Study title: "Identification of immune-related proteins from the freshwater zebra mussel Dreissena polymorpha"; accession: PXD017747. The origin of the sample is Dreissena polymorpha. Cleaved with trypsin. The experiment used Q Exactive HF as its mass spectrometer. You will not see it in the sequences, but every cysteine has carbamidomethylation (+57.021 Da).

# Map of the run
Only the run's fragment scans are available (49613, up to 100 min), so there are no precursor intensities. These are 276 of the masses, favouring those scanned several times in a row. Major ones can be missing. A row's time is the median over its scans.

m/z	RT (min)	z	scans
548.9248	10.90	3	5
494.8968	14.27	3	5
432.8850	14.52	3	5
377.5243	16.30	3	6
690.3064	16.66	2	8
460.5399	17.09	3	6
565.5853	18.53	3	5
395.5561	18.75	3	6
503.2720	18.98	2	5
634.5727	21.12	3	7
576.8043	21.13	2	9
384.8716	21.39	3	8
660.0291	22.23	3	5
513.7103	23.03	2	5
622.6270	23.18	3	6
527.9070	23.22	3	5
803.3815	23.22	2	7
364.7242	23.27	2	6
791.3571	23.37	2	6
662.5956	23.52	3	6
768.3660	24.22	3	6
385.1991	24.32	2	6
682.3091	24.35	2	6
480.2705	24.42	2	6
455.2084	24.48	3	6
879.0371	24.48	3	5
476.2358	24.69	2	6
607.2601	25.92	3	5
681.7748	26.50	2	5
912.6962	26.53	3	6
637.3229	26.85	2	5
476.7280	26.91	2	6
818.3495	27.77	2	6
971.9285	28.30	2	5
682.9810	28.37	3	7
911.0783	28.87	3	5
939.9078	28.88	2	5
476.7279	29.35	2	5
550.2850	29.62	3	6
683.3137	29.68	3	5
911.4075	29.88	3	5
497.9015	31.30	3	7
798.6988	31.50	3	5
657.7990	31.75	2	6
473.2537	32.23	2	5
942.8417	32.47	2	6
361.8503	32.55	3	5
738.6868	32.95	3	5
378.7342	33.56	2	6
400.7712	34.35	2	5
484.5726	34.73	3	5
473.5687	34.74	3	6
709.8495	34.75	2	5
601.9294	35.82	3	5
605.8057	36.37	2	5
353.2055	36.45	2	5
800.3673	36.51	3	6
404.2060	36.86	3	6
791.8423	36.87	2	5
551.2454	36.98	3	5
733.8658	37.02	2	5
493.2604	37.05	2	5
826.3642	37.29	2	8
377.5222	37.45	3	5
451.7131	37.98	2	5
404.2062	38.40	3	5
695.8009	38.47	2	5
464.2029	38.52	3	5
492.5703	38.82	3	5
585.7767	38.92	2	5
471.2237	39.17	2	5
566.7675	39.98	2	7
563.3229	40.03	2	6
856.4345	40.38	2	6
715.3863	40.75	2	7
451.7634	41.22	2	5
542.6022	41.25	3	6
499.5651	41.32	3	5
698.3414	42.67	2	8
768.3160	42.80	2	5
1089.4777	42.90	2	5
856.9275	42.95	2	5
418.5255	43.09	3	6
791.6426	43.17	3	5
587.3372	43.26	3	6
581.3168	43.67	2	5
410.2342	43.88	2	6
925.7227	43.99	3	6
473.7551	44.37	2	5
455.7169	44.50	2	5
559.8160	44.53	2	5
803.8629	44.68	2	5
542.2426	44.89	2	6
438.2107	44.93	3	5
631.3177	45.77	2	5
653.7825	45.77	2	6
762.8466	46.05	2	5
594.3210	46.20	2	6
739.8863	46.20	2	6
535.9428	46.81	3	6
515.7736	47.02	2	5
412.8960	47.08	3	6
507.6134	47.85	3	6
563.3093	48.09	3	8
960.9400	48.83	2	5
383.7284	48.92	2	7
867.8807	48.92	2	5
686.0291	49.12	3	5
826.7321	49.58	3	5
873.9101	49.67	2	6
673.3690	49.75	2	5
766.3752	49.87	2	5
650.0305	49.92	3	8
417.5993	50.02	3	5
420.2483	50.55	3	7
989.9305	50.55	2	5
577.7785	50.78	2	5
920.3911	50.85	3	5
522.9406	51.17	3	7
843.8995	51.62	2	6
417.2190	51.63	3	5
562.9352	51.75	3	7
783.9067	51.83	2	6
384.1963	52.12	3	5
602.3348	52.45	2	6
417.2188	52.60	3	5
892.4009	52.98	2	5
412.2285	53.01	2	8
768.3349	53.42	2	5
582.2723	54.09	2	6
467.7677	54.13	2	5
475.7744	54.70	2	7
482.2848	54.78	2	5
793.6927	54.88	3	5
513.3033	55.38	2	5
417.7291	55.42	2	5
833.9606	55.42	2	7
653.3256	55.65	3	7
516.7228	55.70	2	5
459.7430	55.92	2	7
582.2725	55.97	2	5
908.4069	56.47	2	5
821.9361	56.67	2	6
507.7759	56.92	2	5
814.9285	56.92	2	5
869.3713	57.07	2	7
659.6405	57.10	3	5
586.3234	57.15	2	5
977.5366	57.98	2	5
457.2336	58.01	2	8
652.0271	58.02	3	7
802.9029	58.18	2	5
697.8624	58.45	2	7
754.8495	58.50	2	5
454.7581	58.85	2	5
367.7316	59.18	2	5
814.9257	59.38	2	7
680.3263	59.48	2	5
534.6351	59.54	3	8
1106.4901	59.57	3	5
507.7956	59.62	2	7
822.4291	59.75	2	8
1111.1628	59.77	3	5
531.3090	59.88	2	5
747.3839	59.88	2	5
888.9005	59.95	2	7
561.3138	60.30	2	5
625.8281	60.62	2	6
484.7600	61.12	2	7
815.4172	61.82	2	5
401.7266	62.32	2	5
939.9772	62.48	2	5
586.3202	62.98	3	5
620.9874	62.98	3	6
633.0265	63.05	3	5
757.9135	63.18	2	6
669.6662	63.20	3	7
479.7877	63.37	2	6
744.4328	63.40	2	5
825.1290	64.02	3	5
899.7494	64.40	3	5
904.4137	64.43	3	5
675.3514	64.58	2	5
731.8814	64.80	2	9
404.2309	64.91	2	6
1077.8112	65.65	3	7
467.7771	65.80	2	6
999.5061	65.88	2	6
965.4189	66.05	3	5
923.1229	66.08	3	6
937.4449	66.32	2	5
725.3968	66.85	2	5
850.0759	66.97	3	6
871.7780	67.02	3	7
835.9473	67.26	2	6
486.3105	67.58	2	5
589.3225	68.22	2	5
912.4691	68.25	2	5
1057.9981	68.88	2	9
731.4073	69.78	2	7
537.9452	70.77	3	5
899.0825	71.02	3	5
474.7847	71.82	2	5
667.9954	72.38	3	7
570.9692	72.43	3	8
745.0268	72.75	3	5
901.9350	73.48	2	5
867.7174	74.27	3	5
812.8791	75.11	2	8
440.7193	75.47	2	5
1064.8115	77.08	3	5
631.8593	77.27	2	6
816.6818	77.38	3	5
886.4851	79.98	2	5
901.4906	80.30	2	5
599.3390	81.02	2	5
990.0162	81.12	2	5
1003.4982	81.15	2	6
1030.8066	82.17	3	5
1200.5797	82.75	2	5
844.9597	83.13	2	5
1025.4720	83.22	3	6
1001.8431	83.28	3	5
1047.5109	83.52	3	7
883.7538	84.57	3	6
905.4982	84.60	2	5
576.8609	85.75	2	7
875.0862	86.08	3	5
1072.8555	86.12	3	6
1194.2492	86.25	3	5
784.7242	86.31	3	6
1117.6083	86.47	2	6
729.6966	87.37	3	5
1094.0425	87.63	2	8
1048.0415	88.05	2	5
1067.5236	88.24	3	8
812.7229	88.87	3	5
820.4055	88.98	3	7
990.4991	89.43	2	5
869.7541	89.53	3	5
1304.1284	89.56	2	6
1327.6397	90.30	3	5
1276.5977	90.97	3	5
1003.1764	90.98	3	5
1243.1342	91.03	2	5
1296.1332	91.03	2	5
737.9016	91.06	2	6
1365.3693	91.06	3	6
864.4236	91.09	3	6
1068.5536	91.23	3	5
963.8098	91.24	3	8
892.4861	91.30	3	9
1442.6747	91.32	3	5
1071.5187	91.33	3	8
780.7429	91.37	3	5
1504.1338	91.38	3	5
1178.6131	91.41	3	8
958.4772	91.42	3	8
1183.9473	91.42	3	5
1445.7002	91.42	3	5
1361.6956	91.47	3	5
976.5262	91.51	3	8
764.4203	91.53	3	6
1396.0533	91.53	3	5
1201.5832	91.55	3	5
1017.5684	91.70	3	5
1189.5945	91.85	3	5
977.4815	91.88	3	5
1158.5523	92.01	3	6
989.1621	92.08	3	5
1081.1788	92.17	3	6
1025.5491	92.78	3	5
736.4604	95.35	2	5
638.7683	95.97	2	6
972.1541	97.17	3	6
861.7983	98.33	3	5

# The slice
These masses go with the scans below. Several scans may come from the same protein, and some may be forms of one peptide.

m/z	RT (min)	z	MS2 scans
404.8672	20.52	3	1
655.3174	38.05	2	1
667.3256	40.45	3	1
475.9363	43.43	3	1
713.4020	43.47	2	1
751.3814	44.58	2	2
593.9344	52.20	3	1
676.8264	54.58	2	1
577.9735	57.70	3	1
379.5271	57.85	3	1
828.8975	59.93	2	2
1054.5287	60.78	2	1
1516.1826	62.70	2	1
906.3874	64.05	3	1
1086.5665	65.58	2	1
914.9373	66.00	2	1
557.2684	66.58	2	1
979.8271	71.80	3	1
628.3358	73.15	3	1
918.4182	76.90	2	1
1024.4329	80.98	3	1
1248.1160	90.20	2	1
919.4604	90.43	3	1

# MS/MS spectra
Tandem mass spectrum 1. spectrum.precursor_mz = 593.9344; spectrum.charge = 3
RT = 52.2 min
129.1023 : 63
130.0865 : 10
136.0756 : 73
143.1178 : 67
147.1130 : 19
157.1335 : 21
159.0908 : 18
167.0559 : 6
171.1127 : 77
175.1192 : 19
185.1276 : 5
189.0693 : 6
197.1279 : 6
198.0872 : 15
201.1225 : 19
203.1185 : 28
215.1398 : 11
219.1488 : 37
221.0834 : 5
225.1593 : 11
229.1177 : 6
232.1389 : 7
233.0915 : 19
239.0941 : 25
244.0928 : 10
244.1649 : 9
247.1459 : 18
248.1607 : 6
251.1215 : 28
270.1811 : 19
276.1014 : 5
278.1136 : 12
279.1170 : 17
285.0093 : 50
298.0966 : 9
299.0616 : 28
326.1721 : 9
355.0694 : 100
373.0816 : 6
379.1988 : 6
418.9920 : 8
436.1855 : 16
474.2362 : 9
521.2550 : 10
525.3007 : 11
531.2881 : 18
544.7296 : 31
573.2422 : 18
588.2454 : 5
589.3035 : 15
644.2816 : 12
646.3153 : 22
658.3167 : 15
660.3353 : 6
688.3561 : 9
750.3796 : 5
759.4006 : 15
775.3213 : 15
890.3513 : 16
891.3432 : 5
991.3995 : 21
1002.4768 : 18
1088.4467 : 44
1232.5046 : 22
Fragment ions:
129.10 → y1-H2O
130.09 → y1-NH3
143.12 → a2
147.11 → y1
171.11 → b2
270.18 → b3
276.10 → int(MGS)
436.19 → y3
544.73 → y9++
573.24 → y4
588.25 → y10++
644.28 → y5
775.32 → y6
890.35 → y7
991.40 → y8
1088.45 → y9
1232.50 → y11
Peptide: AVVFMGSPTDMAHCEK
Estimated confidence: confident
Protein: PurE domain-containing protein (DPMN_107714, A0A9D4QK77)

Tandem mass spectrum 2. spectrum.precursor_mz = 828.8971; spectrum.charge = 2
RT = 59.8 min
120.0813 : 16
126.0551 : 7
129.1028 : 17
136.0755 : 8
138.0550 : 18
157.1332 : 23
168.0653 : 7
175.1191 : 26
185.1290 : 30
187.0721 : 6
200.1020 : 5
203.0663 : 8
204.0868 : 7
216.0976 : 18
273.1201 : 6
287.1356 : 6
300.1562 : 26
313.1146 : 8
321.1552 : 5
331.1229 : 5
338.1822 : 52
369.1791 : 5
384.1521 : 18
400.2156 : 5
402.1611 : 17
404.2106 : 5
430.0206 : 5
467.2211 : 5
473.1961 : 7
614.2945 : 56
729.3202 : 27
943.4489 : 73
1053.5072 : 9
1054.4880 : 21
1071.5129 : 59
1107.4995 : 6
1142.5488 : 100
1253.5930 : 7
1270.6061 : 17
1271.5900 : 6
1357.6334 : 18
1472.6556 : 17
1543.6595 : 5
Fragment ions:
120.08 → immonium F
136.08 → immonium Y
157.13 → a2
175.12 → y1
185.13 → b2
187.07 → int(AD)
200.10 → int(QA)
203.07 → int(DS)
216.10 → int(SQ)
287.14 → int(SQA)
300.16 → b3
313.11 → int(DSQ-H2O)
321.16 → y2-NH3
331.12 → int(DSQ)
338.18 → y2
369.18 → b4-H2O
402.16 → int(ADSQ)
467.22 → y3
614.29 → y4
729.32 → y5
943.45 → y7
1053.51 → y8-H2O
1054.49 → y8-NH3
1071.51 → y8
1142.55 → y9
1253.59 → y10-NH3
1270.61 → y10
1357.63 → y11
1472.66 → y12
Peptide: IADSQAQITDFEYR
Estimated confidence: confident
Protein: Cadherin (DPMN_007529, A0A9D4MXI7)

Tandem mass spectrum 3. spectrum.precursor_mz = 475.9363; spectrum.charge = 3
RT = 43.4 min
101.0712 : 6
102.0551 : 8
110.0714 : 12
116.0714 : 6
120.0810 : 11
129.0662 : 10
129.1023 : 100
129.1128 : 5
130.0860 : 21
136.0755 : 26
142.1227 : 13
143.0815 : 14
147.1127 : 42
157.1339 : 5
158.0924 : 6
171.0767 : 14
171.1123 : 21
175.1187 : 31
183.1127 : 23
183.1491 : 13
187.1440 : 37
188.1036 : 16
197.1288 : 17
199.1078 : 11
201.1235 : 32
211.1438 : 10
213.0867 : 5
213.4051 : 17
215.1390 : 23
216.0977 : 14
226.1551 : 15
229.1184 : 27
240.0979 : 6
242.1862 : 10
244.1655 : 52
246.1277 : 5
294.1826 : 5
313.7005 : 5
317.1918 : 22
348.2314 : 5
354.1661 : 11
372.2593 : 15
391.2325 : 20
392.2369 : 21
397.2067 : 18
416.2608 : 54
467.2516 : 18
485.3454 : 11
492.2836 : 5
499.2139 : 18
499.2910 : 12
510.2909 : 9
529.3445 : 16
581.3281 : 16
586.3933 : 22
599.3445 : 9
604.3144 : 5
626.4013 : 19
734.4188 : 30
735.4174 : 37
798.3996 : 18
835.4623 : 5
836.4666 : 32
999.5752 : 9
Fragment ions:
102.06 → immonium E
129.10 → y1-H2O
130.09 → y1-NH3
147.11 → y1
201.12 → a2
226.16 → y2-H2O
229.12 → b2
244.17 → y2
372.26 → y3
485.35 → y4
499.21 → int(PTNGE)
586.39 → y5
599.34 → y11++
999.58 → y9
Peptide: IDPTNGEITLKPK
Estimated confidence: confident
Protein: Cadherin (DPMN_007529, A0A9D4MXI7)
Looks chimeric with: AGLKEPSDPLVAAR, 3+, precursor 475.27. Ions: b2 129.07, y1 175.12, y3 317.19, y4 416.26, b5 499.29, y5 529.34, y6 626.40, b8 798.40

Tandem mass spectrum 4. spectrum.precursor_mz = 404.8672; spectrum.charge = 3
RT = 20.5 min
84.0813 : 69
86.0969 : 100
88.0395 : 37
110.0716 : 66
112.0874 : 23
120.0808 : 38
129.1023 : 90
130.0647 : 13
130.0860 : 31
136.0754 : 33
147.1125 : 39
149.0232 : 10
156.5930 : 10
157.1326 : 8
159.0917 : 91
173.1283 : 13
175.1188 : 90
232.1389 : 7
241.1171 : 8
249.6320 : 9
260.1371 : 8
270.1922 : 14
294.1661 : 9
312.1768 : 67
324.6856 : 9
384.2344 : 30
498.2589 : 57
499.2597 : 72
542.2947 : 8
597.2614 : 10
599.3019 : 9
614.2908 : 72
Fragment ions:
86.10 → immonium L/I
88.04 → immonium D
110.07 → immonium H
112.09 → immonium R-NH3
156.59 → y2++
159.09 → immonium W
175.12 → y1
241.12 → y3-NH3++
249.63 → y3++
270.19 → b2
294.17 → y2-H2O
312.18 → y2
384.23 → b3
498.26 → y3
499.26 → b4
597.26 → b5-NH3
599.30 → y4
614.29 → b5
Peptide: RLNDDTWHR
Estimated confidence: confident
Protein: Cadherin (DPMN_007529, A0A9D4MXI7)

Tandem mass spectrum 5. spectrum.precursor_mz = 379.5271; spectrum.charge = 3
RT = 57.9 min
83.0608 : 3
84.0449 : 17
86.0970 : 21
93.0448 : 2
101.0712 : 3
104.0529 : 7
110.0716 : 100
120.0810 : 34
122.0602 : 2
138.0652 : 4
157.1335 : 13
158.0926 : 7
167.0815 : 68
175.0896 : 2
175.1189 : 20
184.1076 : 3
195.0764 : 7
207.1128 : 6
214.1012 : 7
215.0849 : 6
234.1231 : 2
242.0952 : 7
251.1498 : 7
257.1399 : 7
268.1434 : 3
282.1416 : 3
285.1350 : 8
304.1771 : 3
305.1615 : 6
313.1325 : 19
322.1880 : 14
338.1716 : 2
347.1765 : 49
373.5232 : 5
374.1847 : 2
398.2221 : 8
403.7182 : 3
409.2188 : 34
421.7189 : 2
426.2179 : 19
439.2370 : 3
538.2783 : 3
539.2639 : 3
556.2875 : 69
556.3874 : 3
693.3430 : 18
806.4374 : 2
Fragment ions:
84.04 → immonium Q-NH3
86.10 → immonium L/I
101.07 → a1
104.05 → immonium M
110.07 → immonium H
120.08 → immonium F
158.09 → y1-NH3
175.12 → y1
242.10 → b2-H2O
251.15 → int(LH)
257.14 → int(HF-CO)
282.14 → b5-H2O++
285.14 → int(HF)
304.18 → y2-H2O
305.16 → y2-NH3
313.13 → b3-H2O
322.19 → y2
338.17 → y5-H2O++
347.18 → y5++
373.52 → parent-H2O+++
403.72 → y6++
409.22 → y3
426.22 → b4-H2O
439.24 → y7++
538.28 → y4-H2O
539.26 → y4-NH3
556.29 → y4
693.34 → y5
806.44 → y6
Peptide: QMALHFSFR
Estimated confidence: confident
Protein: Cadherin (DPMN_007529, A0A9D4MXI7)

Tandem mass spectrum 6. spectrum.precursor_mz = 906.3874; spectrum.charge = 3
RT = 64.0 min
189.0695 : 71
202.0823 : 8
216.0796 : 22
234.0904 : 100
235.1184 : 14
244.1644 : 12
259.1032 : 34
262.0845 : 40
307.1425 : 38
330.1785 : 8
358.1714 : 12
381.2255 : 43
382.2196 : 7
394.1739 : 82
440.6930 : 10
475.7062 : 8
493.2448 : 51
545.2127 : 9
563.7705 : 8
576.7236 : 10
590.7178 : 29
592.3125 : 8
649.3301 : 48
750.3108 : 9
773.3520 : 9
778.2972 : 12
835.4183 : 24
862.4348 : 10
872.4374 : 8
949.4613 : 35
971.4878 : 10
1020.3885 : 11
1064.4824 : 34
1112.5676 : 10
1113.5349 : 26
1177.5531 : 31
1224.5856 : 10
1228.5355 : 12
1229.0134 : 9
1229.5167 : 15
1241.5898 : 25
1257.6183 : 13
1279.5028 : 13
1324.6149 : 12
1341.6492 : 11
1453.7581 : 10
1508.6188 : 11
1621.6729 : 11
Fragment ions:
234.09 → a2
262.08 → b2
307.14 → y2
394.17 → y3
493.24 → y4
592.31 → y5
649.33 → y6
778.30 → int(PGYCYH)
835.42 → y7
949.46 → y8
1064.48 → y9
1177.55 → y10
1228.54 → y21++
Peptide: CTPGYCYHGGQCVLDNWGVVSCK
Estimated confidence: fairly confident
Protein: Cadherin (DPMN_007529, A0A9D4MXI7)

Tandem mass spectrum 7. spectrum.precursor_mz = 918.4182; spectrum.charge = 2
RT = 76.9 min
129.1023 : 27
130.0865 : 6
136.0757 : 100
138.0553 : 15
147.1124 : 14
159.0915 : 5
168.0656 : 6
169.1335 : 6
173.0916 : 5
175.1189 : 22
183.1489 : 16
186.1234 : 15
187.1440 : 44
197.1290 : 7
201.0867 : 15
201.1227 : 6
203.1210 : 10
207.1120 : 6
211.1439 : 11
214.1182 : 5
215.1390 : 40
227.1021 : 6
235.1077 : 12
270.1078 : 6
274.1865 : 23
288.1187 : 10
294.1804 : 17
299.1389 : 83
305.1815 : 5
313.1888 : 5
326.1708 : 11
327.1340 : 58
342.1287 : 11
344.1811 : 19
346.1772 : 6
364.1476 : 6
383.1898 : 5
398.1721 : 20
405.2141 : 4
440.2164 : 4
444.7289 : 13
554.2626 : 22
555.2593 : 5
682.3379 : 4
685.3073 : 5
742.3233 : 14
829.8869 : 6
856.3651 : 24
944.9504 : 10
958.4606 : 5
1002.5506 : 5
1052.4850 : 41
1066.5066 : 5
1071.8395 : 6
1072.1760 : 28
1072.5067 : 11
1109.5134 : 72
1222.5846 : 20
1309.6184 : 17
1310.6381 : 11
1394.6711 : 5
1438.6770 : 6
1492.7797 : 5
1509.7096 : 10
Fragment ions:
129.10 → y1-H2O
130.09 → y1-NH3
136.08 → immonium Y
147.11 → y1
169.13 → int(PV-CO)
173.09 → int(AE-CO)
186.12 → int(VN-CO)
197.13 → int(PV)
201.09 → int(AE)
201.12 → int(SL)
207.11 → int(YA-CO)
214.12 → int(VN)
235.11 → int(YA)
270.11 → int(AES-H2O)
288.12 → int(AES)
294.18 → y2
299.14 → a2
327.13 → b2
364.15 → int(YAE)
398.17 → b3
405.21 → y3-H2O
554.26 → y4
555.26 → y10++
685.31 → y5
742.32 → y6
856.37 → y7
1052.49 → y9
1109.51 → y10
1222.58 → y11
1309.62 → y12
1438.68 → y13
1509.71 → y14
Peptide: YYAESLGPVNGMMEFK
Estimated confidence: confident
Protein: Cadherin (DPMN_007529, A0A9D4MXI7)

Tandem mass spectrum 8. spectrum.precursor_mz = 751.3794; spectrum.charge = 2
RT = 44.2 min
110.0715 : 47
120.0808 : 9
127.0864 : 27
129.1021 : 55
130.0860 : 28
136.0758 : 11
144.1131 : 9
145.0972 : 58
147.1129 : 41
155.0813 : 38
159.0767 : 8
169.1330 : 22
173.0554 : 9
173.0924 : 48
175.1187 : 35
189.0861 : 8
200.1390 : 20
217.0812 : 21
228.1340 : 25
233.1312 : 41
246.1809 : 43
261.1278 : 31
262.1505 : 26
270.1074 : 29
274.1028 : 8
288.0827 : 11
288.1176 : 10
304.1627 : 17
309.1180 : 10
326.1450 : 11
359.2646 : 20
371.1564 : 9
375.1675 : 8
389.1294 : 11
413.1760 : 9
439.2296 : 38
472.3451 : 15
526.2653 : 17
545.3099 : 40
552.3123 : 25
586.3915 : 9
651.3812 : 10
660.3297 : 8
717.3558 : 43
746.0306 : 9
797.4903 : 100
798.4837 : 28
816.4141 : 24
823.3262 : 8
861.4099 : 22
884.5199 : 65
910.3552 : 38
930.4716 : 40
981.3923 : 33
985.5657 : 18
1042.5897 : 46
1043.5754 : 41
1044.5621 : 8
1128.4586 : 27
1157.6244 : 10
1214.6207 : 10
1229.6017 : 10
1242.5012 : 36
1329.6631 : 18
Fragment ions:
129.10 → y1-H2O
130.09 → y1-NH3
145.10 → a2
147.11 → y1
155.08 → b2-H2O
173.09 → b2
246.18 → y2
270.11 → b3-H2O
274.10 → int(TDG)
288.08 → int(DGD)
288.12 → b3
326.15 → int(PNN)
359.26 → y3
389.13 → int(TDGD)
413.18 → int(SPNN)
439.23 → int(PNNL)
472.35 → y4
552.31 → int(PNNLI)
586.39 → y5
651.38 → int(PNNLIV)
797.49 → y7
884.52 → y8
985.57 → y9
1042.59 → y10
1157.62 → y11
1329.66 → y13
Peptide: ATDGDGTSPNNLIVK
Estimated confidence: confident
Protein: Cadherin (DPMN_007529, A0A9D4MXI7)

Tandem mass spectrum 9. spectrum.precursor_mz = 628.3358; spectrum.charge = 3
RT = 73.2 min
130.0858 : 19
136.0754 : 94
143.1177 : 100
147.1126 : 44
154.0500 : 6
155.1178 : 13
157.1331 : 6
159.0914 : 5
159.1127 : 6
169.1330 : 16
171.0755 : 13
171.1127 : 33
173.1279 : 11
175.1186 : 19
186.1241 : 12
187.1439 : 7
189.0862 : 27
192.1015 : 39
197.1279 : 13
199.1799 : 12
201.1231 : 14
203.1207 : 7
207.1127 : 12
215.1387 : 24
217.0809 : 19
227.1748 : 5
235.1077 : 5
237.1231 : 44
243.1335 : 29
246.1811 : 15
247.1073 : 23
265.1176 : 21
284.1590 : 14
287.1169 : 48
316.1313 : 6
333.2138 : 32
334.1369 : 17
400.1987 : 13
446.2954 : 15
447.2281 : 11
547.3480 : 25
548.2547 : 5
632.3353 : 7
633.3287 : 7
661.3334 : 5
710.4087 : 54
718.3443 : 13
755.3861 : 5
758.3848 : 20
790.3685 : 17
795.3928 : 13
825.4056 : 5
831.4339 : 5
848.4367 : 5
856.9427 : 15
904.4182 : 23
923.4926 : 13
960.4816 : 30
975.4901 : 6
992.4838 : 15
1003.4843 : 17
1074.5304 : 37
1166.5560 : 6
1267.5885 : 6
Fragment ions:
130.09 → y1-NH3
136.08 → immonium Y
143.12 → a2
147.11 → y1
171.11 → b2
173.13 → int(IS-CO)
201.12 → int(IS)
215.14 → y4-NH3++
237.12 → int(YT-CO)
243.13 → int(EL)
246.18 → y2
247.11 → int(YT-H2O)
265.12 → int(YT)
333.21 → y3
446.30 → y4
547.35 → y5
710.41 → y6
718.34 → b6
831.43 → b7
848.44 → y14-NH3++
856.94 → y14++
960.48 → b8
1074.53 → b9
Peptide: AVFDRELENVYTISVK
Estimated confidence: confident
Protein: Cadherin (DPMN_007529, A0A9D4MXI7)

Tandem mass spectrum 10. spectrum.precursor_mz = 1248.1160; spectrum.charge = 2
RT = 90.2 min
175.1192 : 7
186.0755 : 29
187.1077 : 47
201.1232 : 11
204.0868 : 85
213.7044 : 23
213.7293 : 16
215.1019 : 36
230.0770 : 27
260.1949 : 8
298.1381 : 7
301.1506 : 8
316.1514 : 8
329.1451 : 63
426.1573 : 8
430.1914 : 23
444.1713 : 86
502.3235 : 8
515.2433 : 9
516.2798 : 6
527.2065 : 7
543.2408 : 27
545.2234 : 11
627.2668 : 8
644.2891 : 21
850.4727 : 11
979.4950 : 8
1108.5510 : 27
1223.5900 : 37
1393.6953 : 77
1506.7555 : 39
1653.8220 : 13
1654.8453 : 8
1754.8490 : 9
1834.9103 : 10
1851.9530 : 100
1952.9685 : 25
Fragment ions:
187.11 → a2
201.12 → int(VT)
215.10 → b2
230.08 → int(ND)
260.19 → y2
298.14 → int(DVT-H2O)
301.15 → a3
316.15 → int(DVT)
329.15 → b3
426.16 → b4-H2O
430.19 → int(NDVT)
444.17 → b4
502.32 → y4
515.24 → a5
516.28 → int(PTFLG)
543.24 → b5
627.27 → b6-NH3
644.29 → b6
850.47 → y7
979.50 → y8
1108.55 → y9
1223.59 → y10
1393.70 → y12
1506.76 → y13
1653.82 → y14
1834.91 → y16-NH3
1851.95 → y16
1952.97 → y17
Peptide: DVNDVTPTFLGIDEESNFLELK
Estimated confidence: confident
Protein: Cadherin (DPMN_007529, A0A9D4MXI7)

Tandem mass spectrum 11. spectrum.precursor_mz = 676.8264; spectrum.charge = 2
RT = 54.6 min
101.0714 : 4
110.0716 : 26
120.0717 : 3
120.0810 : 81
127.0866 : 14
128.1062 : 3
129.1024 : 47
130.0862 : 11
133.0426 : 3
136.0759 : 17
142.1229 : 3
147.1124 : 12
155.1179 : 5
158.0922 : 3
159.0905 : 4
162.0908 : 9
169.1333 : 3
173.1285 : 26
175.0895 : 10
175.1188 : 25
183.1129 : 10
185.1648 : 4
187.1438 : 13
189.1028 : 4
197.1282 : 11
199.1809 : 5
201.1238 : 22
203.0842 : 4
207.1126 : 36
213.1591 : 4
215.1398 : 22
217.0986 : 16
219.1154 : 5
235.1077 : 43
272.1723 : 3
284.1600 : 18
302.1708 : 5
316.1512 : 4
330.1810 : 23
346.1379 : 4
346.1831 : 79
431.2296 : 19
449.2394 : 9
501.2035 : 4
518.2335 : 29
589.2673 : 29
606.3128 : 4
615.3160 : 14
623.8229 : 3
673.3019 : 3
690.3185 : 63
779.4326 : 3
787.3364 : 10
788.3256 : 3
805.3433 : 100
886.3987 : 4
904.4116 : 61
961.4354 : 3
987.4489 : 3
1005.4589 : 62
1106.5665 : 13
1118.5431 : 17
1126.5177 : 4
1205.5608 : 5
Fragment ions:
120.08 → immonium F
158.09 → y1-NH3
173.13 → int(SL-CO)
175.12 → y1
183.11 → int(SL-H2O)
187.14 → int(LT-CO)
197.13 → int(LT-H2O)
201.12 → int(SL)
207.11 → a2
215.14 → int(LT)
217.10 → b2-H2O
235.11 → b2
284.16 → int(SLT-H2O)
302.17 → int(SLT)
316.15 → int(TVD)
330.18 → b3-H2O
346.18 → y3
431.23 → b4-H2O
449.24 → b4
501.20 → y5-NH3
518.23 → y5
589.27 → y6
690.32 → y7
787.34 → y8-H2O
805.34 → y8
886.40 → y9-H2O
904.41 → y9
987.45 → y10-H2O
1005.46 → y10
1118.54 → y11
Peptide: FSLTVDTAGDGNR
Estimated confidence: confident
Protein: Cadherin (DPMN_007529, A0A9D4MXI7)

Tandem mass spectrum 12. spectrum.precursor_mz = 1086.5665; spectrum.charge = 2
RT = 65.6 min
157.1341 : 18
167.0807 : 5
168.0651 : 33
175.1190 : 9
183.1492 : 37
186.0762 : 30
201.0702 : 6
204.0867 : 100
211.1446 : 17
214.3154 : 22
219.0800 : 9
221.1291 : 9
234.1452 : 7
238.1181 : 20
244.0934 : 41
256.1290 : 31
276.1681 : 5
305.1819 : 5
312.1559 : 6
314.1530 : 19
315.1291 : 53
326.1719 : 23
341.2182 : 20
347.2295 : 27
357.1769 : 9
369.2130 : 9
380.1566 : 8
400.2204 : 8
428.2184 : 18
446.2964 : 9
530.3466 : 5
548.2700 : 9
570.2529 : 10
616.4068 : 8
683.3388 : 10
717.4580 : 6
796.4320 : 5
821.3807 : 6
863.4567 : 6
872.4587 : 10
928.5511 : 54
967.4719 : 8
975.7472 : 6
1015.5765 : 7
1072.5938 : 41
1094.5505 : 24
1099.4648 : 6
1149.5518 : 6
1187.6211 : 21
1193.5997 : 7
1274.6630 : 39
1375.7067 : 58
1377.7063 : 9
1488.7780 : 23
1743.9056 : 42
Fragment ions:
157.13 → a2
238.12 → int(APS-H2O)
244.09 → int(DGA)
256.13 → int(APS)
347.23 → y3
357.18 → b4
369.21 → int(PSAL)
400.22 → a5
428.22 → b5
446.30 → y4
616.41 → y6
683.34 → b8
717.46 → y7
796.43 → b9
863.46 → y18-H2O++
872.46 → y18++
928.55 → y9
1015.58 → y10
1072.59 → y11
1187.62 → y12
1274.66 → y13
1375.71 → y14
1488.78 → y15
1743.91 → y18
Peptide: AIDGAPSALTSDGSPNTGLVTVK picked at isotope +1
Estimated confidence: confident
Protein: a variant or close relative of Cadherin (DPMN_007529, A0A9D4MXI7)

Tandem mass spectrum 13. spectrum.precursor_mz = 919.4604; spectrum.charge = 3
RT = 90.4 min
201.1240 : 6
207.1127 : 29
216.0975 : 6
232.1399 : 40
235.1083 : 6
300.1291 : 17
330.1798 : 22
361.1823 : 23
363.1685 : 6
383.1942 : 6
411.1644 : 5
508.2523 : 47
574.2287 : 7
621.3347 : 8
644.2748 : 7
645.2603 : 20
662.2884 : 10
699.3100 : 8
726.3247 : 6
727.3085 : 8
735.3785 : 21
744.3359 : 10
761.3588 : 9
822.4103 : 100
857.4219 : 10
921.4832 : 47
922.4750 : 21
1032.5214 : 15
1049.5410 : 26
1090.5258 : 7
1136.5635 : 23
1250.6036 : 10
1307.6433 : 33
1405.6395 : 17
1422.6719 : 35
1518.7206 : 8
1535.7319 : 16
Fragment ions:
201.12 → int(SI)
207.11 → a2
216.10 → int(SQ)
232.14 → y2
235.11 → b2
300.13 → int(NNA)
361.18 → y3
363.17 → b3
508.25 → y4
574.23 → b5-NH3
621.33 → y5
644.27 → b6-H2O
645.26 → b6-NH3
662.29 → b6
735.38 → y6
744.34 → b7-NH3
761.36 → b7
822.41 → y7
857.42 → b8-NH3
921.48 → y8
1032.52 → y9-NH3
1049.54 → y9
1090.53 → b10-H2O
1136.56 → y10
1250.60 → y11
1307.64 → y12
1405.64 → y13-NH3
1422.67 → y13
1518.72 → y14-NH3
1535.73 → y14
Peptide: SFQNNAVIFSILDGNSQVSNLFEGR
Estimated confidence: confident
Protein: Cadherin (DPMN_007529, A0A9D4MXI7)

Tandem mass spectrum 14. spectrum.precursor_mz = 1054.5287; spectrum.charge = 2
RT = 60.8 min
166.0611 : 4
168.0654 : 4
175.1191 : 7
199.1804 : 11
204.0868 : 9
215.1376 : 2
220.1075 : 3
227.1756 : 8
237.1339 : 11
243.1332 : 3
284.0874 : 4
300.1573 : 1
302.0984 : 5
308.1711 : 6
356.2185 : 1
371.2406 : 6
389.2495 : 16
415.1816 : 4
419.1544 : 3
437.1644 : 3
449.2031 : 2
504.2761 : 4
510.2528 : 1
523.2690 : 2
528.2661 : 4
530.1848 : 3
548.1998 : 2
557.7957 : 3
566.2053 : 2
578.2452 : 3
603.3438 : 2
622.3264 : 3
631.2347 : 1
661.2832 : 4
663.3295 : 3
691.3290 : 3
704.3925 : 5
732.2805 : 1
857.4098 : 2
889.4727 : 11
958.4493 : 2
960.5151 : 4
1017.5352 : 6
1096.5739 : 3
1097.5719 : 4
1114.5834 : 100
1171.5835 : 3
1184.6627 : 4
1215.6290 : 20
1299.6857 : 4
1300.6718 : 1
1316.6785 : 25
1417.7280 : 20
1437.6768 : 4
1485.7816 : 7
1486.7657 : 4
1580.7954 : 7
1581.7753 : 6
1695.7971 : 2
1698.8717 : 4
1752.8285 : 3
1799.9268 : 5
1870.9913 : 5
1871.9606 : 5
Fragment ions:
175.12 → y1
215.14 → a2
243.13 → b2
300.16 → b3
371.24 → y3-H2O
389.25 → y3
415.18 → b4
504.28 → y4
578.25 → b5
603.34 → y5
661.28 → b6-H2O
704.39 → y6
889.47 → y8
958.45 → b18-H2O++
960.52 → y9
Peptide: LEGDYTTRPDAGQTVDTIR
Estimated confidence: tentative
Other contenders: LEGDYTTRPDAGQTVDTLR, tentative
Protein: a variant or close relative of Cadherin (DPMN_007529, A0A9D4MXI7)

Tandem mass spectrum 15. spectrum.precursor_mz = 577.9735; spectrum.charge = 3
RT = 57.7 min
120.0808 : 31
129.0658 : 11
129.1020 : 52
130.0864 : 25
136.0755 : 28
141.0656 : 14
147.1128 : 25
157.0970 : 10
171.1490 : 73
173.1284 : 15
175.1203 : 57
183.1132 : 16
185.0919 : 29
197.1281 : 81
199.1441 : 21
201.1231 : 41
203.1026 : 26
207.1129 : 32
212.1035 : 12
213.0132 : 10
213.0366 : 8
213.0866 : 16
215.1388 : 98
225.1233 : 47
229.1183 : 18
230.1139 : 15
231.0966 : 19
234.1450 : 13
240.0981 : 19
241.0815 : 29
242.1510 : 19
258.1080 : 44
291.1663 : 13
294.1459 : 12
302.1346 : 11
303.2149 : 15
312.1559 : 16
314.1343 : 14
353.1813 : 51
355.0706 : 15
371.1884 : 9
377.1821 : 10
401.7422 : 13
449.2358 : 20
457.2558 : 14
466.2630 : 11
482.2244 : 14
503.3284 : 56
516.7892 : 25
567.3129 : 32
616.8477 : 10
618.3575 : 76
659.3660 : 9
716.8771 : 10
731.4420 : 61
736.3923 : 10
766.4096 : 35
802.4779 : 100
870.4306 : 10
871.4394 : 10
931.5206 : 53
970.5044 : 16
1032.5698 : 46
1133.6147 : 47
Fragment ions:
173.13 → int(VT-CO)
175.12 → y1
183.11 → int(VT-H2O)
185.09 → int(TT-H2O)
201.12 → int(VT)
203.10 → int(TT)
213.09 → int(TE-H2O)
215.14 → a2
225.12 → b2-H2O
229.12 → int(EV)
230.11 → int(QE-CO)
231.10 → int(TE)
240.10 → int(QE-H2O)
242.15 → int(LQ)
258.11 → int(QE)
302.13 → int(TEA)
303.21 → y2
353.18 → b3-H2O
371.19 → b3
401.74 → y7++
457.26 → y8-H2O++
466.26 → y8++
482.22 → b4-H2O
503.33 → y4
516.79 → y9++
567.31 → y10++
616.85 → y11++
618.36 → y5
731.44 → y6
736.39 → y13-H2O++
802.48 → y7
931.52 → y8
1032.57 → y9
1133.61 → y10
Peptide: ELQEVTTEALDTVKR
Estimated confidence: fairly confident
Protein: PurE domain-containing protein (DPMN_107714, A0A9D4QK77)

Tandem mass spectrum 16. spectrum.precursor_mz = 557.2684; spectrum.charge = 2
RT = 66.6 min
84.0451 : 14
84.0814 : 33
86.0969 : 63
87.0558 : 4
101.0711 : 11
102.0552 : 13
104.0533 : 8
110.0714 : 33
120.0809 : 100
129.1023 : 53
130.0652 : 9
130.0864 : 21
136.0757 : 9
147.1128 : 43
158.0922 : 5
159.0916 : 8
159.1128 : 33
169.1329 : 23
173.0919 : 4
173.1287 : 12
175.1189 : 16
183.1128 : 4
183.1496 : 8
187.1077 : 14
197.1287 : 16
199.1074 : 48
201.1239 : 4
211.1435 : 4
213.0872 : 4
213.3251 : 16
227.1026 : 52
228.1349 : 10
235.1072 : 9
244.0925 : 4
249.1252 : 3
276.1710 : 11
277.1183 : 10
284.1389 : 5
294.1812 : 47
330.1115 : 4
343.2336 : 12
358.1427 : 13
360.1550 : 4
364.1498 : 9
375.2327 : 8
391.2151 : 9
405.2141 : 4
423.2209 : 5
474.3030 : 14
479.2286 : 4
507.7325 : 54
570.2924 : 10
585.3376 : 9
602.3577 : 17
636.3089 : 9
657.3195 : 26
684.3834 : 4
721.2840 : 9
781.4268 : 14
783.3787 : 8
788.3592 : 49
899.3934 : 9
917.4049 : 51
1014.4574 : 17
Fragment ions:
84.05 → immonium E-H2O
84.08 → immonium K-NH3
102.06 → immonium E
104.05 → immonium M
120.08 → immonium F
129.10 → y1-H2O
130.09 → y1-NH3
147.11 → y1
169.13 → a2
197.13 → b2
199.11 → int(PE-CO)
227.10 → int(PE)
235.11 → int(SF)
249.13 → int(FE-CO)
276.17 → y2-H2O
277.12 → int(FE)
294.18 → y2
358.14 → int(PEM)
364.15 → int(SFE)
405.21 → y3-H2O
423.22 → y3
507.73 → y8++
570.29 → y4
657.32 → y5
721.28 → int(PEMSFE)
788.36 → y6
899.39 → y7-H2O
917.40 → y7
1014.46 → y8
Peptide: VPEMSFEFK
Estimated confidence: confident
Protein: Cadherin (DPMN_007529, A0A9D4MXI7)

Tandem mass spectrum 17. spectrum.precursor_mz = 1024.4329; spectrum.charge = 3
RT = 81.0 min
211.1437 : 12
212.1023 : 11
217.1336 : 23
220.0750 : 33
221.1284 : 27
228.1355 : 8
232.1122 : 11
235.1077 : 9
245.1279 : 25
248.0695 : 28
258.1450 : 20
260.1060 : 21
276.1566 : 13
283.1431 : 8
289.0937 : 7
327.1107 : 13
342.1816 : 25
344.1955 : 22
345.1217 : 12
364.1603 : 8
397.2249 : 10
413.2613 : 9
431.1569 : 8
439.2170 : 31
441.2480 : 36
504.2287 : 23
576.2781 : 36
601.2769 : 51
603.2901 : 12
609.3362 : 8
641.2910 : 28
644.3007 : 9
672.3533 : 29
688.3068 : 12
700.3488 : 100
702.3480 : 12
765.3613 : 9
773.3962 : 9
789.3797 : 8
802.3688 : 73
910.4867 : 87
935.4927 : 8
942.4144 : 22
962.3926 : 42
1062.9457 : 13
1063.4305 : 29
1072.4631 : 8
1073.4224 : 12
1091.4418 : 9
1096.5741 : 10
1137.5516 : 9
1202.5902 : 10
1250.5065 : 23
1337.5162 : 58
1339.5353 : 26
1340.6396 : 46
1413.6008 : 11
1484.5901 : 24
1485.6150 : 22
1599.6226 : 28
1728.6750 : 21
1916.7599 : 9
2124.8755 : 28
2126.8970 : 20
Fragment ions:
220.08 → a2
248.07 → b2
258.15 → y2-H2O
276.16 → y2
327.11 → b3-H2O
342.18 → int(PPF)
344.20 → int(PFV)
345.12 → b3
364.16 → int(PEH)
397.22 → int(PLW)
431.16 → int(WED)
439.22 → y3
441.25 → int(PPFV)
504.23 → int(PFVC)
576.28 → y4
601.28 → int(PPFVC)
641.29 → int(PLWED)
688.31 → b6
700.35 → int(PPFVCV)
802.37 → y6
962.39 → y7
1062.95 → y16++
1072.46 → y8-H2O
1073.42 → y8-NH3
1250.51 → y9
1337.52 → y10
1484.59 → y11
1599.62 → y12
1728.68 → y13
2124.88 → y16
Peptide: CSPPFVCVPLWEDFSCQCPEHYEK
Estimated confidence: confident
Protein: Cadherin (DPMN_007529, A0A9D4MXI7)

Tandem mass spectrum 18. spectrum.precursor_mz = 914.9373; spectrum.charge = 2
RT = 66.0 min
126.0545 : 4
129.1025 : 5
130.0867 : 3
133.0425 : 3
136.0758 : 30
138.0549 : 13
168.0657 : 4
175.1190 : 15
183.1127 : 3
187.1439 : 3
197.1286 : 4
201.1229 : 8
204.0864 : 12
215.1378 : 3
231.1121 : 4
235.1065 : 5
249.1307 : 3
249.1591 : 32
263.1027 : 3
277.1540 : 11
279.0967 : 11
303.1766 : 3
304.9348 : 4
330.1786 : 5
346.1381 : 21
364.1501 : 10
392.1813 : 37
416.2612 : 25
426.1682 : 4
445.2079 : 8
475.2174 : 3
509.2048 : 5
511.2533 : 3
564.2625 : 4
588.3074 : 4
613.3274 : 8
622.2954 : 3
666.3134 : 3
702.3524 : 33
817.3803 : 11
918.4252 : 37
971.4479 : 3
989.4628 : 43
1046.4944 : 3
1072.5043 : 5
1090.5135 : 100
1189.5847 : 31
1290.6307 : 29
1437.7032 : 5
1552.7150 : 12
Fragment ions:
136.08 → immonium Y
175.12 → y1
183.11 → int(TV-H2O)
201.12 → int(TV)
235.11 → int(DF-CO)
249.16 → a2
263.10 → int(DF)
277.15 → b2
279.10 → int(YD)
303.18 → y2
346.14 → int(DFT-H2O)
364.15 → int(DFT)
392.18 → b3
416.26 → y3
426.17 → int(YDF)
588.31 → y5
702.35 → y6
817.38 → y7
918.43 → y8
971.45 → y9-H2O
989.46 → y9
1072.50 → y10-H2O
1090.51 → y10
1189.58 → y11
1290.63 → y12
1437.70 → y13
1552.72 → y14
Peptide: LYDFTVTATDNGDIQR
Estimated confidence: confident
Protein: Cadherin (DPMN_007529, A0A9D4MXI7)

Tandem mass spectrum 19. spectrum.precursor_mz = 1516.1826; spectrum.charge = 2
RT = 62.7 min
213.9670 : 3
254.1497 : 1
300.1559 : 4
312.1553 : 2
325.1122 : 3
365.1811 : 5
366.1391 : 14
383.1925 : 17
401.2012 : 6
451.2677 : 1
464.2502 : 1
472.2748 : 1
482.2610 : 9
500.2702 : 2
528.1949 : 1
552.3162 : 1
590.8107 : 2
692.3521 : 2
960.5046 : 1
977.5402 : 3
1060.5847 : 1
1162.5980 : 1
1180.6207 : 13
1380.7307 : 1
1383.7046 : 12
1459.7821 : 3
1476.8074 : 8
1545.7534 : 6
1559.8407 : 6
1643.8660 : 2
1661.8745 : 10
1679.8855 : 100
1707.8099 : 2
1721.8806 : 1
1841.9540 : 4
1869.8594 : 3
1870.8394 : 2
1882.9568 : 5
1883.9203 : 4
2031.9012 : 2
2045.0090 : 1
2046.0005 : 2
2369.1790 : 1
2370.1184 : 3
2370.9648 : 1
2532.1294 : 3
Fragment ions: no ion series assigned
Peptide: no confident match

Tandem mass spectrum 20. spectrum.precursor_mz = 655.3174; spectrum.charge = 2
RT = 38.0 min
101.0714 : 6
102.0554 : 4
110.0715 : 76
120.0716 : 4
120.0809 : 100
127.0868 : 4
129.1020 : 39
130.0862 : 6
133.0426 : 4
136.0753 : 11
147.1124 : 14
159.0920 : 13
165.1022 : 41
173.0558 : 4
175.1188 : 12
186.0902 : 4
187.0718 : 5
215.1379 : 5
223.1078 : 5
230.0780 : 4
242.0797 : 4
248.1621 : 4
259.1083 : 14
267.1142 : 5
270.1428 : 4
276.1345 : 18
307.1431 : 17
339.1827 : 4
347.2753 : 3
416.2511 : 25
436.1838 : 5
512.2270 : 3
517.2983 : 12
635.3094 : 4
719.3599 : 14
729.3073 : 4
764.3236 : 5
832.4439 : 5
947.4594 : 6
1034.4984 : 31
Fragment ions:
101.07 → immonium Q
120.08 → immonium F
129.10 → y1-H2O
130.09 → y1-NH3
147.11 → y1
248.16 → y2
259.11 → b2-NH3
270.14 → int(TPA)
276.13 → b2
416.25 → y4
517.30 → y5
719.36 → y7
832.44 → y8
947.46 → y9
1034.50 → y10
Peptide: FQSDLSDTPATK
Estimated confidence: confident
Protein: Cadherin (DPMN_007529, A0A9D4MXI7)

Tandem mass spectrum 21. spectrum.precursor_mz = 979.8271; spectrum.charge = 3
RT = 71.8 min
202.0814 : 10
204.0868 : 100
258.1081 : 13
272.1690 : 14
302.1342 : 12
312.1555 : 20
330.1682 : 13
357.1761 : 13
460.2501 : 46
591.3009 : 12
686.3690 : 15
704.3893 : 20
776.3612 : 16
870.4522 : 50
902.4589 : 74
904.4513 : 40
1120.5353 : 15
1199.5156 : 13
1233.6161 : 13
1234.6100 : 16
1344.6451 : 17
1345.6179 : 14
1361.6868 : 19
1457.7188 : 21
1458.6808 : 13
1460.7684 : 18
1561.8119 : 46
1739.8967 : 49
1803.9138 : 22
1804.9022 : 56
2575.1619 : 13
Fragment ions:
272.17 → y2
302.13 → int(TEA)
312.16 → b3-H2O
330.17 → b3
776.36 → y6
870.45 → y15-CH4SO++
902.46 → y15++
904.45 → y7
1120.54 → y9
1233.62 → y10
1234.61 → y10 13C
1344.65 → y11-NH3
1361.69 → y11
1460.77 → y12
1739.90 → y15-CH4SO
1803.91 → y15
1804.90 → y15 13C
Peptide: VTEASTGLSSTVPM[Oxidation]VVQLTDKNEFNPR picked at isotope +1
Estimated confidence: fairly confident
Protein: Cadherin (DPMN_007529, A0A9D4MXI7)

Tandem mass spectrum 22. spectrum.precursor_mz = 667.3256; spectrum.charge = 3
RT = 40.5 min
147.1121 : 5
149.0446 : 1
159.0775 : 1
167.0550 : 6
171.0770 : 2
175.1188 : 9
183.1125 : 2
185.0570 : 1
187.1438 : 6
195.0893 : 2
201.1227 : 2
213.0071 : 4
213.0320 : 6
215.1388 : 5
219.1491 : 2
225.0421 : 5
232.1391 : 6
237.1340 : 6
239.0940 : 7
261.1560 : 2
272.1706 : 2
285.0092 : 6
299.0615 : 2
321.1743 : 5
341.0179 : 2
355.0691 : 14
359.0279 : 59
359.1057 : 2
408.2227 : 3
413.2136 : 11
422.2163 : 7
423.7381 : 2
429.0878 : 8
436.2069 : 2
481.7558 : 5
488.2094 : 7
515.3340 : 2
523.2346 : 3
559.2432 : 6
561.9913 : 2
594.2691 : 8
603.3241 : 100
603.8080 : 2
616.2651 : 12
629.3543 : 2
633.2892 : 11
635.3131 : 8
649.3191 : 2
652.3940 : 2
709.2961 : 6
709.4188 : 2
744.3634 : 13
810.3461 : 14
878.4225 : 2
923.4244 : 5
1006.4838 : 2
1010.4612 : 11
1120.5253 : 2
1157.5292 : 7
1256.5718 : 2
Fragment ions:
147.11 → y1
321.17 → y3
413.21 → b8-H2O++
422.22 → b8++
436.21 → y4
488.21 → b4
523.23 → y5
559.24 → b5
594.27 → y6
616.27 → b6
709.30 → y7
744.36 → b7
810.35 → y8
923.42 → y9
1010.46 → y10
1157.53 → y11
Peptide: TRDDAGKVFSITDASDSSK
Estimated confidence: confident
Protein: Cadherin (DPMN_007529, A0A9D4MXI7)

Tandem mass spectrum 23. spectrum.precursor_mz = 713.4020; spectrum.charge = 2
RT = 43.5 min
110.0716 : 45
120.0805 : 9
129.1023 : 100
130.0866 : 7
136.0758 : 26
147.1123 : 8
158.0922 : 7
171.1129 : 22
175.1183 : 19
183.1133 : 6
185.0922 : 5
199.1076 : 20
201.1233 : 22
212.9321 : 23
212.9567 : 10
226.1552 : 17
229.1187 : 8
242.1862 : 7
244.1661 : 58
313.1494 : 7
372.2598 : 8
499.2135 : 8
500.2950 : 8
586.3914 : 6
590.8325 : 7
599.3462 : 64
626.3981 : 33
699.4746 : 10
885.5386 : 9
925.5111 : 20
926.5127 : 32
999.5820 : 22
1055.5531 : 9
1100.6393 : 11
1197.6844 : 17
Same neutral mass as scan 3, in a different charge state and at about the same time. The peaks in common include that scan's b2, y1, y2, y3, y5, y9 and y11++.
Fragment ions:
129.10 → y1-H2O
130.09 → y1-NH3
147.11 → y1
201.12 → a2
226.16 → y2-H2O
229.12 → b2
244.17 → y2
313.15 → int(PTN)
372.26 → y3
499.21 → int(PTNGE)
500.30 → y9++
586.39 → y5
590.83 → y11-NH3++
599.35 → y11++
699.47 → y6
885.54 → y8
999.58 → y9
1100.64 → y10
1197.68 → y11
Peptide: IDPTNGEITLKPK
Estimated confidence: confident
Protein: Cadherin (DPMN_007529, A0A9D4MXI7)

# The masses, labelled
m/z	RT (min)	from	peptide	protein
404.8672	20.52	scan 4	RLNDDTWHR	Cadherin (A0A9D4MXI7)
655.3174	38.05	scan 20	FQSDLSDTPATK	Cadherin (A0A9D4MXI7)
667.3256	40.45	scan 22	TRDDAGKVFSITDASDSSK	Cadherin (A0A9D4MXI7)
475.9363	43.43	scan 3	IDPTNGEITLKPK	Cadherin (A0A9D4MXI7)
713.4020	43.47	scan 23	IDPTNGEITLKPK	Cadherin (A0A9D4MXI7)
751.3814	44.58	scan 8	ATDGDGTSPNNLIVK	Cadherin (A0A9D4MXI7)
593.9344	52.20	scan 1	AVVFMGSPTDMAHCEK	PurE domain-containing protein (A0A9D4QK77)
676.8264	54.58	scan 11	FSLTVDTAGDGNR	Cadherin (A0A9D4MXI7)
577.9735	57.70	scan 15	ELQEVTTEALDTVKR	PurE domain-containing protein (A0A9D4QK77)
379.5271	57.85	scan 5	QMALHFSFR	Cadherin (A0A9D4MXI7)
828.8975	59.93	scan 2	IADSQAQITDFEYR	Cadherin (A0A9D4MXI7)
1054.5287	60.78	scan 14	LEGDYTTRPDAGQTVDTIR (I or L uncertain)	a variant or close relative of Cadherin (A0A9D4MXI7)
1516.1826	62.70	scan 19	no label	-
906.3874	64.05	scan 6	CTPGYCYHGGQCVLDNWGVVSCK	Cadherin (A0A9D4MXI7)
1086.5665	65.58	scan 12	AIDGAPSALTSDGSPNTGLVTVK picked at isotope +1	a variant or close relative of Cadherin (A0A9D4MXI7)
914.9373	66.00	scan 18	LYDFTVTATDNGDIQR	Cadherin (A0A9D4MXI7)
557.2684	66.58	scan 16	VPEMSFEFK	Cadherin (A0A9D4MXI7)
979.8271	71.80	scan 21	VTEASTGLSSTVPM[Oxidation]VVQLTDKNEFNPR picked at isotope +1	Cadherin (A0A9D4MXI7)
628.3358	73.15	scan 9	AVFDRELENVYTISVK	Cadherin (A0A9D4MXI7)
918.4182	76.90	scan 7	YYAESLGPVNGMMEFK	Cadherin (A0A9D4MXI7)
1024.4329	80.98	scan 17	CSPPFVCVPLWEDFSCQCPEHYEK	Cadherin (A0A9D4MXI7)
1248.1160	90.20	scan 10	DVNDVTPTFLGIDEESNFLELK	Cadherin (A0A9D4MXI7)
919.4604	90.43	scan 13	SFQNNAVIFSILDGNSQVSNLFEGR	Cadherin (A0A9D4MXI7)

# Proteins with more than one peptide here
- Scans 1 and 15: 2 peptides of PurE domain-containing protein (DPMN_107714, A0A9D4QK77). These scans cover residues 232-246 and 266-281 of its 429 residues.
- Scans 2, 3, 4, 5, 6, 7, 8, 9, 10, 11, 12, 13, 14, 16, 17, 18, 20, 21, 22 and 23: 19 peptides of Cadherin (DPMN_007529, A0A9D4MXI7) or of its close relatives.